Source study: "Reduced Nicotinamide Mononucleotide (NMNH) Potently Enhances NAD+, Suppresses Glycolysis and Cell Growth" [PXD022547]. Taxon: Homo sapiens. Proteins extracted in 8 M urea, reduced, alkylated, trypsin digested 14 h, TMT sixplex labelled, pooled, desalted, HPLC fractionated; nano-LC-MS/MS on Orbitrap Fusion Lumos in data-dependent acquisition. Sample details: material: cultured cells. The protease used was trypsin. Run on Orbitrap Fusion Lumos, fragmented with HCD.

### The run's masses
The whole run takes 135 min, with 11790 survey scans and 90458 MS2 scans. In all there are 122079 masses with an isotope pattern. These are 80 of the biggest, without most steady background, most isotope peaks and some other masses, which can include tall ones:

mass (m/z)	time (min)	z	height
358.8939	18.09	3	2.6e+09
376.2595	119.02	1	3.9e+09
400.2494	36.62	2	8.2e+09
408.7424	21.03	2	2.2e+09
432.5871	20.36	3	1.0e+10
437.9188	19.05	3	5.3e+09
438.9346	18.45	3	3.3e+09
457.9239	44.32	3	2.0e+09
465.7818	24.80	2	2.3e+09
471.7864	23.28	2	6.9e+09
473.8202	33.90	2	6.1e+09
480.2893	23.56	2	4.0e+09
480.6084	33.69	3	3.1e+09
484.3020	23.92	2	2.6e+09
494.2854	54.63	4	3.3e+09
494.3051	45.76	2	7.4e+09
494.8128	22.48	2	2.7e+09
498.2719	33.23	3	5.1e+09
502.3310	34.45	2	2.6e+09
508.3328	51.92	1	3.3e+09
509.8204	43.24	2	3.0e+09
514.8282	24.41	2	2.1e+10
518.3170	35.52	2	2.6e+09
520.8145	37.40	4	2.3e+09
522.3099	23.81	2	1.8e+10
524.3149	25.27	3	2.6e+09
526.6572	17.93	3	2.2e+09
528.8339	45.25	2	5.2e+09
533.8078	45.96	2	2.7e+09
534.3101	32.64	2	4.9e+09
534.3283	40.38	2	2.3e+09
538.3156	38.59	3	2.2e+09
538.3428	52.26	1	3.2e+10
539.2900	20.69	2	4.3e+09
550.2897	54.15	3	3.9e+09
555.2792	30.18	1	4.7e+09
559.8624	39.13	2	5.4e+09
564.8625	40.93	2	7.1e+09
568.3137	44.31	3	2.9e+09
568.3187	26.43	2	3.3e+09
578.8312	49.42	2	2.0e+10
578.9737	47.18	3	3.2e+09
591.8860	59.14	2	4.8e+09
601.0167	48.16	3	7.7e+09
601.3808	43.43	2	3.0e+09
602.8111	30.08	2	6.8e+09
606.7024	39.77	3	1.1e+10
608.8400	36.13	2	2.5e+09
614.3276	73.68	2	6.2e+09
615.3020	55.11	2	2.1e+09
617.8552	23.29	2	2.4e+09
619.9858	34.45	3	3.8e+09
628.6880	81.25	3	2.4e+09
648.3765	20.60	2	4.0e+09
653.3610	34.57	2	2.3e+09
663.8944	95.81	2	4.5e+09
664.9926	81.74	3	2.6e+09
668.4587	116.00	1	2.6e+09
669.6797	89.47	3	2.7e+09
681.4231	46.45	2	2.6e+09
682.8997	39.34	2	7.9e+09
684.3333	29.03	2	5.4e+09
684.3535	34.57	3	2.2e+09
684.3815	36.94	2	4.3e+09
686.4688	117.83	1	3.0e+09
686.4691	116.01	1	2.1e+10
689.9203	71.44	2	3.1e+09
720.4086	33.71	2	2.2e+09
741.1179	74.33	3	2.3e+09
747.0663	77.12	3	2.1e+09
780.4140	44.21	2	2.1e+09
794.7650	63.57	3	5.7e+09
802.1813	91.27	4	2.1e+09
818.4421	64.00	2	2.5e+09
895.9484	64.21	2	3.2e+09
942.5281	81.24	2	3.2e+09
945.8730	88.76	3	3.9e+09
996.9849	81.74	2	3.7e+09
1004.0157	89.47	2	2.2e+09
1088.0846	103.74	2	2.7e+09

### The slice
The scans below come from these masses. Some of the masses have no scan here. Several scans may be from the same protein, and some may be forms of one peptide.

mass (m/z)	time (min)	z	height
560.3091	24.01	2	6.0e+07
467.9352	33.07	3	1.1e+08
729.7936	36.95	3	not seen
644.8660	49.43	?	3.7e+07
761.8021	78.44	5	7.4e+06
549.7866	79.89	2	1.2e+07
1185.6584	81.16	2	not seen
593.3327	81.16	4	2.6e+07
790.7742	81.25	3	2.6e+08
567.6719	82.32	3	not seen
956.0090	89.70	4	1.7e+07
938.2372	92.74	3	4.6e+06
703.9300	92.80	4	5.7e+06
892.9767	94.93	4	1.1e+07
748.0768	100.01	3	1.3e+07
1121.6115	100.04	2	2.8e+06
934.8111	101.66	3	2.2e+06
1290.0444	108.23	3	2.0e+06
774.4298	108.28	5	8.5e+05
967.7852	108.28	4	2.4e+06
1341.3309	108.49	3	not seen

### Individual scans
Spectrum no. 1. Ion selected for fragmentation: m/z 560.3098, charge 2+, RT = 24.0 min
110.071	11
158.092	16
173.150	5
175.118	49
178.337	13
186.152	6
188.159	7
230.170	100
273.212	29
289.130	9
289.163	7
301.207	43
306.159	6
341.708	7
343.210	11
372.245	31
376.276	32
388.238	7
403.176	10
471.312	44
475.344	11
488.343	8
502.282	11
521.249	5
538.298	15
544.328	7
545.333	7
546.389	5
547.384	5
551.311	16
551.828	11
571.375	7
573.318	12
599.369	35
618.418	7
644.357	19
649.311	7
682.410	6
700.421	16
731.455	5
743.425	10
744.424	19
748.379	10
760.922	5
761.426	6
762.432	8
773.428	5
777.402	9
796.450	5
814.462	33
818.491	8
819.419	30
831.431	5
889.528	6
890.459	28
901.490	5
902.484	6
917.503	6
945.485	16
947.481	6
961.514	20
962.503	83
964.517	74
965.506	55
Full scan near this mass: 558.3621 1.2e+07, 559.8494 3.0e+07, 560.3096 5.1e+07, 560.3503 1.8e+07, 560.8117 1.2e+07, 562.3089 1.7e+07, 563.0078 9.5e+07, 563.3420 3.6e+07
Proposed sequence: (+229.16)-AAVQTNMR
Assignment confidence: 99%
Competing matches: none found
Annotated peaks: 175.118 y1; 306.159 y2; 521.249 y4; 649.311 y5; 748.379 y6; 819.419 y7; 301.207 b1; 372.245 b2; 471.312 b3; 599.369 b4; 700.421 b5; 814.462 b6; 158.092 y1-NH3; 289.130 y2-NH3; 403.176 y3-NH3; 682.410 b5-H2O; 796.450 b6-H2O; 273.212 a1; 571.375 a4; 551.311 parent-H2O++; 230.170 cleaved tag
Probably co-isolated: (+229.16)-ASNAAVK(+229.16) (2+, m/z 559.85): 376.276 y1; 388.238 b2; 475.344 y2; 502.282 b3; 573.318 b4; 644.357 b5; 743.425 b6; 818.491 y6

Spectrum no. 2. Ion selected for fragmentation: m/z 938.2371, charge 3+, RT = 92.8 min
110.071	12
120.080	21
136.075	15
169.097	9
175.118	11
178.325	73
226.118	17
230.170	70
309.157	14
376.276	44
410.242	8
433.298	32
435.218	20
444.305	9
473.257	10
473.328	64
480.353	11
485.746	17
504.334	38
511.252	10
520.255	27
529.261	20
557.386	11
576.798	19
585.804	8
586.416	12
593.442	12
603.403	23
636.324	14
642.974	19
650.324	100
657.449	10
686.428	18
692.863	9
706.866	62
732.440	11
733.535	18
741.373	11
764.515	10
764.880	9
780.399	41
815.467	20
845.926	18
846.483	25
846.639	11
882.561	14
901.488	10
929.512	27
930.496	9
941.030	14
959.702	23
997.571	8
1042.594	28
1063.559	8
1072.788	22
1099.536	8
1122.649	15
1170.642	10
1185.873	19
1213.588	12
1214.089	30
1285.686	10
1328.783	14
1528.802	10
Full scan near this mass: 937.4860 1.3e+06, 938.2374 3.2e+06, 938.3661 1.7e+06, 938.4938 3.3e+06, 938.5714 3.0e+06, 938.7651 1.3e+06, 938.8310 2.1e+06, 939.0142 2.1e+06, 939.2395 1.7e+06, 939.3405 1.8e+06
Proposed sequence: (+229.16)-TILEENIQDQDVLLLIK(+229.16)K(+229.16)
Assignment confidence: 99%
Competing matches: none found
Annotated peaks: 376.276 y1; 733.535 y2; 959.702 y4; 480.353 y4++; 1072.788 y5; 1185.873 y6; 593.442 y6++; 642.974 y7++; 764.515 y9++; 444.305 b2; 557.386 b3; 686.428 b4; 815.467 b5; 929.512 b6; 1042.594 b7; 1170.642 b8; 1285.686 b9; 230.170 cleaved tag

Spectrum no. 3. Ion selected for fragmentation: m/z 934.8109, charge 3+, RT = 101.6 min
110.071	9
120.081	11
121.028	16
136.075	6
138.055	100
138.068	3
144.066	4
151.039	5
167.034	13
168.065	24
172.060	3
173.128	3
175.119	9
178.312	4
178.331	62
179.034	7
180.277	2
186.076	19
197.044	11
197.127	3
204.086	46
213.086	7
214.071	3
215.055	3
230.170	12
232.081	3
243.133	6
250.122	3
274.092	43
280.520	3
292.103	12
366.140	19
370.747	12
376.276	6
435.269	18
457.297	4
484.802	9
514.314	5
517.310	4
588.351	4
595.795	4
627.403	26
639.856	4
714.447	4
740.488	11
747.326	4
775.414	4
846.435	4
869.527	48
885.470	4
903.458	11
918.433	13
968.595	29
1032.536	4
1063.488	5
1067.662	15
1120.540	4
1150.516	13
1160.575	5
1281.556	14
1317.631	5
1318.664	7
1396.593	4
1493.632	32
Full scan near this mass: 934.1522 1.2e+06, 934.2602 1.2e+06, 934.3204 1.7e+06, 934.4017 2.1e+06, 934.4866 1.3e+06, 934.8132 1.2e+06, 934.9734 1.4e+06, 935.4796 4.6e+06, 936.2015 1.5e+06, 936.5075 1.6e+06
Proposed sequence: (+229.16)-AGVGLLEVVLEPDMSC(+57.02)GEEAATAVR
Assignment confidence: 99%
Competing matches: none found
Annotated peaks: 175.119 y1; 517.310 y5; 588.351 y6; 846.435 y8; 903.458 y9; 1063.488 y10; 1150.516 y11; 1281.556 y12; 1396.593 y13; 1493.632 y14; 747.326 y14++; 457.297 b3; 514.314 b4; 627.403 b5; 740.488 b6; 869.527 b7; 968.595 b8; 1067.662 b9; 230.170 cleaved tag

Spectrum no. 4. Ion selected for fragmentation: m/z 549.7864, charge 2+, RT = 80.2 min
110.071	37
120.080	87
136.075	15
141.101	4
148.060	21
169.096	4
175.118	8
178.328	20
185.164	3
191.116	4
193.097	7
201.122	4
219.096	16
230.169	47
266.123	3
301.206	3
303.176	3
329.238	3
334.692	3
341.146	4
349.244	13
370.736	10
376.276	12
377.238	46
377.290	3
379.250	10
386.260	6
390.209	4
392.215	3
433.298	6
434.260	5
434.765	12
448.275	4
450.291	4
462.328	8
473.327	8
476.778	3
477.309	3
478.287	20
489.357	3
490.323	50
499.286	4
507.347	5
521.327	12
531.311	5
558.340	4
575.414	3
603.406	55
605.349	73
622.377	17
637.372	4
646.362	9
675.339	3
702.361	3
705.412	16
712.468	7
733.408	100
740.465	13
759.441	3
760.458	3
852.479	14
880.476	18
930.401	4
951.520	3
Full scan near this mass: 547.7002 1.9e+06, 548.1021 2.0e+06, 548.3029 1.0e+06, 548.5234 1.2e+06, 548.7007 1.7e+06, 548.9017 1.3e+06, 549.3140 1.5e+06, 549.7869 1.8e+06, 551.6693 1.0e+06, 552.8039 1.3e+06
Proposed sequence: (+229.16)-FLDQFAE
Assignment confidence: 99%
Competing matches: none found
Annotated peaks: 148.060 y1; 219.096 y2; 377.238 b1; 490.323 b2; 605.349 b3; 733.408 b4; 880.476 b5; 951.520 b6; 349.244 a1; 462.328 a2; 705.412 a4; 852.479 a5; 120.080 imm F; 230.169 cleaved tag

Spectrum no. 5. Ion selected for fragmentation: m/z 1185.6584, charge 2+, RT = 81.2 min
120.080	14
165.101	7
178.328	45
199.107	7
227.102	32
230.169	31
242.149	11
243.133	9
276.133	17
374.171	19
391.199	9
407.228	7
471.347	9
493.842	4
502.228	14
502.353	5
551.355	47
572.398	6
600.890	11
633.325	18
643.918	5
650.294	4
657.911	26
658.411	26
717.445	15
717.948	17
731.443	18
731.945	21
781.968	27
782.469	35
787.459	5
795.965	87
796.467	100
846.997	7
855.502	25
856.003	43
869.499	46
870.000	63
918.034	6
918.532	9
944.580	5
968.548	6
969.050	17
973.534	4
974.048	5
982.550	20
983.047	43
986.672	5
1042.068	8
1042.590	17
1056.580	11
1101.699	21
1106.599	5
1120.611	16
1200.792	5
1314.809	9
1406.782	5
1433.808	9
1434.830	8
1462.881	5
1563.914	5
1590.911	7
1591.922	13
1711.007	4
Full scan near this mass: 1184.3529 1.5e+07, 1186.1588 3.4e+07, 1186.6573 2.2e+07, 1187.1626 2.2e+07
Proposed sequence: (+229.16)-KLTGK(+229.16)DVNFEFPEFQL
Assignment confidence: 95%
Competing matches: none found
Annotated peaks: 407.228 y3; 633.325 y5; 471.347 b2; 572.398 b3; 986.672 b5; 1101.699 b6; 1314.809 b8; 657.911 b8++; 731.443 b9++; 1590.911 b10; 795.965 b10++; 869.499 b11++; 918.034 b12++; 982.550 b13++; 242.149 y2-H2O; 243.133 y2-NH3; 787.459 b10-NH3++; 973.534 b13-H2O++; 974.048 b13-NH3++; 374.171 int EFP; 502.228 int PEFQ; 120.080 imm F; 230.169 cleaved tag; 658.411 b8++ M+1; 731.945 b9++ M+1; 796.467 b10++ M+1; 870.000 b11++ M+1; 918.532 b12++ M+1; 983.047 b13++ M+1; 1591.922 b10 M+1

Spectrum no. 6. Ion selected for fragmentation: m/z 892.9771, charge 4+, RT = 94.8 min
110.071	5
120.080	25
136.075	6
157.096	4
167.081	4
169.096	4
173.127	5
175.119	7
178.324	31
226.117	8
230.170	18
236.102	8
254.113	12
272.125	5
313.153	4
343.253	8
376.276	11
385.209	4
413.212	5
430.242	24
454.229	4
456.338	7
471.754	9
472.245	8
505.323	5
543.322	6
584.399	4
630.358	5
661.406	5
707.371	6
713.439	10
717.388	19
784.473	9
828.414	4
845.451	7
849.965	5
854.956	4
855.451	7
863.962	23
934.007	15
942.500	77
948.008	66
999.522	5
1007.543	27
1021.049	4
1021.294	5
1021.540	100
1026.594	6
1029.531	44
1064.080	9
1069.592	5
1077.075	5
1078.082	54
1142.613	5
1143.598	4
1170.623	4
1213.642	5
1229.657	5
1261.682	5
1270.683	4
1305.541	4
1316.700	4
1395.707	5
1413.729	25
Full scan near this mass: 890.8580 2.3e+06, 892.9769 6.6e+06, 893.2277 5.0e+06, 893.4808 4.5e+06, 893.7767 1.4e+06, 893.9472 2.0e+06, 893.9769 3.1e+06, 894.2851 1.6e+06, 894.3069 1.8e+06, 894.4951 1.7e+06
Proposed sequence: (+229.16)-LLQEALEAEERGGTPAFLPSSLSPQSSLPASR isolated at M+1
Assignment confidence: 99%
Competing matches: none found
Annotated peaks: 175.119 y1; 430.242 y4; 543.322 y5; 630.358 y6; 717.388 y7; 845.451 y8; 942.500 y9; 471.754 y9++; 1029.531 y10; 1142.613 y11; 1229.657 y12; 1413.729 y14; 707.371 y14++; 343.253 b1; 456.338 b2; 584.399 b3; 713.439 b4; 784.473 b5; 1026.594 b7; 863.962 b14++; 948.008 b16++; 1021.540 b17++; 1078.082 b18++; 1213.642 b21++; 413.212 y4-NH3; 828.414 y8-NH3; 854.956 b14-H2O++; 855.451 b14-NH3++; 169.096 int PA; 226.117 int PQ; 254.113 int PSS-H2O; 272.125 int PSS; 313.153 int SPQ; 385.209 int ALEA; 120.080 imm F; 230.170 cleaved tag

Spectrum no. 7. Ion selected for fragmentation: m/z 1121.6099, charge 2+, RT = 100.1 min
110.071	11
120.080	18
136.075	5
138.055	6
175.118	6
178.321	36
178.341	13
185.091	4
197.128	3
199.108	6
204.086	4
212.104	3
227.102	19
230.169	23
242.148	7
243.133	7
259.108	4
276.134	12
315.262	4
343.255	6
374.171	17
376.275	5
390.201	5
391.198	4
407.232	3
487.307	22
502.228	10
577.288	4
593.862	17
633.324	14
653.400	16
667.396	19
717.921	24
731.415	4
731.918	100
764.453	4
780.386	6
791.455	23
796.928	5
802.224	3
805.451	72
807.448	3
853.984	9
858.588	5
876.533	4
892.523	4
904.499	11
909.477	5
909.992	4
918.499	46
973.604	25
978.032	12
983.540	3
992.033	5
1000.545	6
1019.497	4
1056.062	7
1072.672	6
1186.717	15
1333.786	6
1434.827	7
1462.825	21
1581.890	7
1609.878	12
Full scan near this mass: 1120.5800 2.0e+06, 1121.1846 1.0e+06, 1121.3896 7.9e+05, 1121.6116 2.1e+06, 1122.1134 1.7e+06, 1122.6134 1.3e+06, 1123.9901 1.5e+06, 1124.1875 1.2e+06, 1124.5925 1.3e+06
Against scan 5, this peptide measures about 128.10 Da lighter. The peaks in common include that scan's y3 and y5. Shifted by that mass, divided by the ion's charge: scan 5's b2 to 343.255 (b1 here), b5 to 858.588 (b4 here), b6 to 973.604 (b5 here), b8 to 1186.717 (b7 here), b8++ to 593.862 (b7++ here).
Proposed sequence: (+229.16)-LTGK(+229.16)DVNFEFPEFQL
Assignment confidence: 99%
Competing matches: none found
Annotated peaks: 407.232 y3; 633.324 y5; 780.386 y6; 343.255 b1; 858.588 b4; 973.604 b5; 1072.672 b6; 1186.717 b7; 593.862 b7++; 1333.786 b8; 667.396 b8++; 1462.825 b9; 731.918 b9++; 805.451 b10++; 853.984 b11++; 918.499 b12++; 992.033 b13++; 1056.062 b14++; 242.148 y2-H2O; 243.133 y2-NH3; 390.201 y3-NH3; 909.992 b12-NH3++; 315.262 a1; 1434.827 a9; 199.108 int PE-CO; 227.102 int PE; 276.134 int FQ; 374.171 int EFP; 502.228 int PEFQ; 120.080 imm F; 230.169 cleaved tag

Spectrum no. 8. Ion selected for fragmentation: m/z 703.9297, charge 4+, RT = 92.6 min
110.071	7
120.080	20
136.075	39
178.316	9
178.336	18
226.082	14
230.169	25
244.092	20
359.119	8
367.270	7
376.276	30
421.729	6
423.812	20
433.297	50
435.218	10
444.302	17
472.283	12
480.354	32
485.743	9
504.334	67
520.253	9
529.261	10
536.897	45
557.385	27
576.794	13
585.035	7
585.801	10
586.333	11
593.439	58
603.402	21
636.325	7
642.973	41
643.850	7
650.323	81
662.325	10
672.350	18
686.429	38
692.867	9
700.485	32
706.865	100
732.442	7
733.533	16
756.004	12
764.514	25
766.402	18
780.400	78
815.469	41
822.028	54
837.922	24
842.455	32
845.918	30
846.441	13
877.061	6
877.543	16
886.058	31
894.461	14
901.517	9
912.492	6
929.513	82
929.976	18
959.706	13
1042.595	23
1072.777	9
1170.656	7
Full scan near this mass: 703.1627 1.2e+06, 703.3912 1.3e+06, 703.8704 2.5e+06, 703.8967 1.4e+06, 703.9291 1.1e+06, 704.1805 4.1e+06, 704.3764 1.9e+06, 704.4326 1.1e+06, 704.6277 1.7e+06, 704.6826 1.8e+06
The same neutral mass as scan 2, in a different charge state and at about the same time. Recurring here: scan 2's y1, y2, y4, y4++, y5, y6++, y7++ and y9++.
Proposed sequence: (+229.16)-TILEENIQDQDVLLLIK(+229.16)K(+229.16)
Assignment confidence: 99%
Competing matches: none found
Annotated peaks: 376.276 y1; 733.533 y2; 367.270 y2++; 423.812 y3++; 959.706 y4; 480.354 y4++; 1072.777 y5; 536.897 y5++; 593.439 y6++; 642.973 y7++; 700.485 y8++; 764.514 y9++; 822.028 y10++; 886.058 y11++; 444.302 b2; 557.385 b3; 686.429 b4; 815.469 b5; 929.513 b6; 1042.595 b7; 1170.656 b8; 756.004 y9-NH3++; 877.543 y11-NH3++; 912.492 b6-NH3; 901.517 a6; 226.082 int EN-H2O; 244.092 int EN; 359.119 int DQD; 230.169 cleaved tag

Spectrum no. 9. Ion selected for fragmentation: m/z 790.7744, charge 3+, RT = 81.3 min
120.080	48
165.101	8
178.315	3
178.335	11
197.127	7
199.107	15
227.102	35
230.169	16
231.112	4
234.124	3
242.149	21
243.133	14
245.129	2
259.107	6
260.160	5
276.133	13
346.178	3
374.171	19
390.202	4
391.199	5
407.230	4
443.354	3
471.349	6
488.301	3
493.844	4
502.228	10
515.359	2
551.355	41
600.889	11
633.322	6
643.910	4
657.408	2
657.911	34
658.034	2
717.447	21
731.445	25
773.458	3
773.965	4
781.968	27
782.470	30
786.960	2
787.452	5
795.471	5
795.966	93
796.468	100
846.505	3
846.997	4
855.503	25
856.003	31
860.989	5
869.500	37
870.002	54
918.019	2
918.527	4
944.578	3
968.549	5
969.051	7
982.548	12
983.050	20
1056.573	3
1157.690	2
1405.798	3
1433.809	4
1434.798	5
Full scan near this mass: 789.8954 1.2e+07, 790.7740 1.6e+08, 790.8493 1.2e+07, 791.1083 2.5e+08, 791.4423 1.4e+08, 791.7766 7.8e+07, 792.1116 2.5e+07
The same neutral mass as scan 5, in a different charge state and at about the same time. Shared peaks include that scan's b8++, b9++, b10++, b11++, b12++, b13++, y3 and y5.
Proposed sequence: (+229.16)-KLTGK(+229.16)DVNFEFPEFQL
Assignment confidence: 95%
Competing matches: none found
Annotated peaks: 260.160 y2; 407.230 y3; 633.322 y5; 471.349 b2; 493.844 b5++; 551.355 b6++; 600.889 b7++; 657.911 b8++; 731.445 b9++; 795.966 b10++; 869.500 b11++; 918.019 b12++; 982.548 b13++; 242.149 y2-H2O; 243.133 y2-NH3; 390.202 y3-NH3; 786.960 b10-H2O++; 787.452 b10-NH3++; 860.989 b11-NH3++; 443.354 a2; 374.171 int EFP; 502.228 int PEFQ; 120.080 imm F; 230.169 cleaved tag; 796.468 b10++ M+1; 870.002 b11++ M+1; 918.527 b12++ M+1; 983.050 b13++ M+1

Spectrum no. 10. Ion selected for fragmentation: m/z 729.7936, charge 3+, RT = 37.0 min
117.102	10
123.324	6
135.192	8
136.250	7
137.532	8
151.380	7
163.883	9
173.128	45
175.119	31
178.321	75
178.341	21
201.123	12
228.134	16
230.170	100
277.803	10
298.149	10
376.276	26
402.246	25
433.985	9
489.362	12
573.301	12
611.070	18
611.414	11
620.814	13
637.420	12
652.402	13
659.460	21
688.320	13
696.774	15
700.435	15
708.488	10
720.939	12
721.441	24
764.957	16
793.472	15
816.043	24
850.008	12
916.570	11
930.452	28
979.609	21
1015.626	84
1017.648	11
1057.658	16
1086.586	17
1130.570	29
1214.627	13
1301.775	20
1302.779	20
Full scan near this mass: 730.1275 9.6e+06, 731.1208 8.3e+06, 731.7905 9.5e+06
Proposed sequence: VQESLK(+229.16)K(+229.16)QEGLLK(+229.16)
Assignment confidence: 99%
Competing matches: none found
Annotated peaks: 376.276 y1; 489.362 y2; 659.460 y4; 916.570 y6; 637.420 y7++; 816.043 y8++; 611.070 y10+++; 696.774 y12+++; 228.134 b2; 700.435 b8++; 764.957 b9++; 793.472 b10++; 850.008 b11++; 230.170 cleaved tag

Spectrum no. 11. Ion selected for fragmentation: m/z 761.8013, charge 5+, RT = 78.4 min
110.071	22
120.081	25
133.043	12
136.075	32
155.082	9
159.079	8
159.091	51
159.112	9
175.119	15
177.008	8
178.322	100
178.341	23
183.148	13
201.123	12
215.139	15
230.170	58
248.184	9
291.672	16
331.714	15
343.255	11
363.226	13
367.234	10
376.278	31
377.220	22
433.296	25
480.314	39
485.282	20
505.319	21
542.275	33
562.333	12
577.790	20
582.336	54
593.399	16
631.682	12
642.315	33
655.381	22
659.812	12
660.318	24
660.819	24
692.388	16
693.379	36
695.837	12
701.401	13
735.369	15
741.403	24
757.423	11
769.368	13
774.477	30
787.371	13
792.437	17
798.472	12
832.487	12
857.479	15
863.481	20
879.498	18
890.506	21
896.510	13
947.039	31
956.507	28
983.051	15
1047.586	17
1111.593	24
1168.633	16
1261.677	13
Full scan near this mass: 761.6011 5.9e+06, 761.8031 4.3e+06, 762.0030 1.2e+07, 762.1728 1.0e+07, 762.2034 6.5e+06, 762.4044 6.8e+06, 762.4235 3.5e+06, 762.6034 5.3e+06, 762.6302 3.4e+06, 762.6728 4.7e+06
Proposed sequence: (+229.16)-LHIC(+57.02)ASDGAEWLEEATEDTSVEK(+229.16)LK(+229.16)ER isolated at M+1
Assignment confidence: 99%
Competing matches: none found
Annotated peaks: 175.119 y1; 774.477 y9++; 896.510 y11++; 947.039 y12++; 631.682 y12+++; 655.381 y13+++; 1111.593 y15++; 741.403 y15+++; 343.255 b1; 480.314 b2; 593.399 b3; 377.220 b4++; 542.275 b8++; 577.790 b9++; 642.315 b10++; 735.369 b11++; 110.071 imm H; 133.043 imm C(cam); 159.091 imm W; 230.170 cleaved tag

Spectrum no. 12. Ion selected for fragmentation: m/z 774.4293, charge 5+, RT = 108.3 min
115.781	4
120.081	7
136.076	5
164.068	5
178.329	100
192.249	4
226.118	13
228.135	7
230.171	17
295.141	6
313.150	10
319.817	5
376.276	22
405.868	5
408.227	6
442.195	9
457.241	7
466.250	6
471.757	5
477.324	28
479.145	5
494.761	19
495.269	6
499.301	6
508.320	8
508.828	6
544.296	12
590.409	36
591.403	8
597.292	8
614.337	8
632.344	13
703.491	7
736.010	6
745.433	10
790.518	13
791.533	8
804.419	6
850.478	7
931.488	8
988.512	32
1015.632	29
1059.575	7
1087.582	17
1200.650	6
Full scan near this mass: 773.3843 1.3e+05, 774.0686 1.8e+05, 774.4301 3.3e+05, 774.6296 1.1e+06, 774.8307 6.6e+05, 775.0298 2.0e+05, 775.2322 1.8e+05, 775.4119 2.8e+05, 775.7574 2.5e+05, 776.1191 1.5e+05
Proposed sequence: (+229.16)-EATTLAN(+0.98)GVLASLNLPAAIEDVSGDTVPQSILTK(+229.16)
Assignment confidence: 85%
Competing matches: anything else, 15%
Annotated peaks: 376.276 y1; 477.324 y2; 590.409 y3; 703.491 y4; 790.518 y5; 1015.632 y7; 508.320 y7++; 632.344 b4; 745.433 b5; 931.488 b7; 988.512 b8; 1087.582 b9; 1200.650 b10; 614.337 b4-H2O; 226.118 int PQ; 228.135 int LN; 295.141 int PQS-H2O; 313.150 int PQS; 230.171 cleaved tag

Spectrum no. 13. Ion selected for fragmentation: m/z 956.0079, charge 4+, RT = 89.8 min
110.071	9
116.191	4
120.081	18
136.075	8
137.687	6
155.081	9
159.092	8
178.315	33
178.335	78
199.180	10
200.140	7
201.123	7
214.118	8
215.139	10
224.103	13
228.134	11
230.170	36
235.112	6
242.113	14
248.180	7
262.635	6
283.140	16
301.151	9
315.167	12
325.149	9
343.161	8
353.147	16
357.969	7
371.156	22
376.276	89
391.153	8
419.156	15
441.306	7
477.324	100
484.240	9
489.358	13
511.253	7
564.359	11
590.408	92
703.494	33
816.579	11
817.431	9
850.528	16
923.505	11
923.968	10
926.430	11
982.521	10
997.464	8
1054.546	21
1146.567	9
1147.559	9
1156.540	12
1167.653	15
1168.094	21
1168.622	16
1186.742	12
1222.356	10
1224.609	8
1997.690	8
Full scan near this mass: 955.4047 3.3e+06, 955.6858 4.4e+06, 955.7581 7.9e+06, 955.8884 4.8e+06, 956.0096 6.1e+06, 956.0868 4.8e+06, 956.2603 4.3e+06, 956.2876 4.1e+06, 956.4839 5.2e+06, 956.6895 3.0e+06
Proposed sequence: no reliable match

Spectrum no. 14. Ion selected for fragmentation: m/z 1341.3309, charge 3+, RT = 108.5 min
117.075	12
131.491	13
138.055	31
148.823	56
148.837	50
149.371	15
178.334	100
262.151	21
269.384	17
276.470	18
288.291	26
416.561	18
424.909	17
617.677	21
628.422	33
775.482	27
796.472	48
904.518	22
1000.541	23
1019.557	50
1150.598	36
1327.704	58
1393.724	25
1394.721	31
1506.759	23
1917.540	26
Proposed sequence: (+229.16)-TLLAFEDMLENPLNSTQWMNDPETGPVMLQISR isolated at M+2
Assignment confidence: 90%
Competing matches: none found
Annotated peaks: 262.151 y2; 1000.541 y9; 1327.704 y12; 628.422 b4; 775.482 b5; 904.518 b6; 1019.557 b7; 1150.598 b8; 1506.759 b11

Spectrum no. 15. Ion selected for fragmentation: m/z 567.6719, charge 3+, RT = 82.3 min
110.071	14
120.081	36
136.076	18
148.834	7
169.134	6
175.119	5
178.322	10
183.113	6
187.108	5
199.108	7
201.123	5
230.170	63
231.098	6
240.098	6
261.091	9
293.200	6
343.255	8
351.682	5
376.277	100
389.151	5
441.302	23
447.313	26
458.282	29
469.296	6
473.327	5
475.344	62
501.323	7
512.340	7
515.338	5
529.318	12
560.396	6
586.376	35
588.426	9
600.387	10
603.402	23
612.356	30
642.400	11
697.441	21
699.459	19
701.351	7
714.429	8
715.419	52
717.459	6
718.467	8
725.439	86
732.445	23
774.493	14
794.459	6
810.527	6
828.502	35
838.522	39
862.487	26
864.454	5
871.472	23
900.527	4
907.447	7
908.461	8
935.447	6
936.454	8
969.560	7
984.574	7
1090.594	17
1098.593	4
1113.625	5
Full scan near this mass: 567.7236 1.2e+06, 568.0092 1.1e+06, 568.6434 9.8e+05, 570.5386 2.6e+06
Proposed sequence: (+229.16)-LDPGLIMEQVK(+229.16)
Assignment confidence: 99%
Competing matches: none found
Annotated peaks: 376.277 y1; 475.344 y2; 603.402 y3; 732.445 y4; 343.255 b1; 458.282 b2; 612.356 b4; 725.439 b5; 838.522 b6; 969.560 b7; 586.376 y3-NH3; 714.429 y4-H2O; 715.419 y4-NH3; 697.441 a5; 810.527 a6; 261.091 int ME; 389.151 int MEQ; 230.170 cleaved tag

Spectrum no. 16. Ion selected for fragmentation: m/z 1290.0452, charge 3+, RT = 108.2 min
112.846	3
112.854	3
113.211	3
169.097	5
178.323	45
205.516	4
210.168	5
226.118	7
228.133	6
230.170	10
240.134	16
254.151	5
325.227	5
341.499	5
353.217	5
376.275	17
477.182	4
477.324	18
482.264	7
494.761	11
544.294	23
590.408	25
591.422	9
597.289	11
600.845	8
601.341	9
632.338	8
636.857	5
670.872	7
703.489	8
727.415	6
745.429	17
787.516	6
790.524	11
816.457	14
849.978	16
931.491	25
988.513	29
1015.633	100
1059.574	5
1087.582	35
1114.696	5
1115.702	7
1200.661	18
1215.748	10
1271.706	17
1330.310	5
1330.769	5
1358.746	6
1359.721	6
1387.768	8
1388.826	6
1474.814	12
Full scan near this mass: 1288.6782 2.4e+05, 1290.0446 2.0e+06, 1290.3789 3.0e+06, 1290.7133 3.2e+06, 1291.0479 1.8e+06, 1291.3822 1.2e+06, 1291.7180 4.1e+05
Same neutral mass as scan 12, at another charge and at about the same time. Shared peaks include that scan's b9, b10, y1, y2, y3, y4, y5 and y7.
Proposed sequence: (+229.16)-EATTLAN(+0.98)GVLASLNLPAAIEDVSGDTVPQSILTK(+229.16)
Assignment confidence: 99%
Competing matches: none found
Annotated peaks: 376.275 y1; 477.324 y2; 590.408 y3; 703.489 y4; 790.524 y5; 1015.633 y7; 1114.696 y8; 1215.748 y9; 1330.769 y10; 1474.814 y12; 632.338 b4; 745.429 b5; 816.457 b6; 931.491 b7; 988.513 b8; 1087.582 b9; 1200.661 b10; 1271.706 b11; 1358.746 b12; 727.415 b5-H2O; 169.097 int PA; 226.118 int PQ; 228.133 int LN; 240.134 int PAA; 353.217 int LPAA; 597.289 int PAAIED; 230.170 cleaved tag; 1115.702 y8 M+1

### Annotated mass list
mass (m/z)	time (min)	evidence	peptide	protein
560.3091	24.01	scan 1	(+229.16)-AAVQTNMR	UBAC1
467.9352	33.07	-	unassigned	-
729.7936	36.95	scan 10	VQESLK(+229.16)K(+229.16)QEGLLK(+229.16)	PDCD6IP
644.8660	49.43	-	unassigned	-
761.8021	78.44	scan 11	(+229.16)-LHIC(+57.02)ASDGAEWLEEATEDTSVEK(+229.16)LK(+229.16)ER isolated at M+1	UBAC1
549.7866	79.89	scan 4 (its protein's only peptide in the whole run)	(+229.16)-FLDQFAE	OVCA2 (rests on one peptide)
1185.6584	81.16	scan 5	(+229.16)-KLTGK(+229.16)DVNFEFPEFQL	RPS7
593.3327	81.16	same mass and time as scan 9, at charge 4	(+229.16)-KLTGK(+229.16)DVNFEFPEFQL	RPS7
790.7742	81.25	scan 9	(+229.16)-KLTGK(+229.16)DVNFEFPEFQL	RPS7
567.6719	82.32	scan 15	(+229.16)-LDPGLIMEQVK(+229.16)	TIMM13
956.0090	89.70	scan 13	unassigned	-
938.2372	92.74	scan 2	(+229.16)-TILEENIQDQDVLLLIK(+229.16)K(+229.16)	UBAC1
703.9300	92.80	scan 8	(+229.16)-TILEENIQDQDVLLLIK(+229.16)K(+229.16)	UBAC1
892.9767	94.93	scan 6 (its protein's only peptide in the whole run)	(+229.16)-LLQEALEAEERGGTPAFLPSSLSPQSSLPASR isolated at M+1	PDLIM2 (rests on one peptide)
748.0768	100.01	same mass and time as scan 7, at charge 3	(+229.16)-LTGK(+229.16)DVNFEFPEFQL	RPS7
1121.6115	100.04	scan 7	(+229.16)-LTGK(+229.16)DVNFEFPEFQL	RPS7
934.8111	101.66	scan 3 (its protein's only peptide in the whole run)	(+229.16)-AGVGLLEVVLEPDMSC(+57.02)GEEAATAVR	GATB (rests on one peptide)
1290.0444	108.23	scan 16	(+229.16)-EATTLAN(+0.98)GVLASLNLPAAIEDVSGDTVPQSILTK(+229.16)	PDCD6IP
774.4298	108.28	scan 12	(+229.16)-EATTLAN(+0.98)GVLASLNLPAAIEDVSGDTVPQSILTK(+229.16)	PDCD6IP
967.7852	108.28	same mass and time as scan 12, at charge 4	(+229.16)-EATTLAN(+0.98)GVLASLNLPAAIEDVSGDTVPQSILTK(+229.16)	PDCD6IP
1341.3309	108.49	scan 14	(+229.16)-TLLAFEDMLENPLNSTQWMNDPETGPVMLQISR isolated at M+2	UBAC1

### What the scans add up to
- Scans 1, 2, 8, 11 and 14: 4 peptides of Ubiquitin-associated domain-containing protein 1 (UBAC1, Q9BSL1). These scans cover residues 16-42, 77-94, 139-146 and 365-397 of its 405 residues.
- Scans 5, 7 and 9: 2 peptides of Small ribosomal subunit protein eS7 (RPS7, P62081). These scans cover residues 179-194 of its 194 residues.
- Scans 10, 12 and 16: 2 peptides of Programmed cell death 6-interacting protein (PDCD6IP, Q8WUM4). These scans cover residues 387-420 and 615-627 of its 868 residues.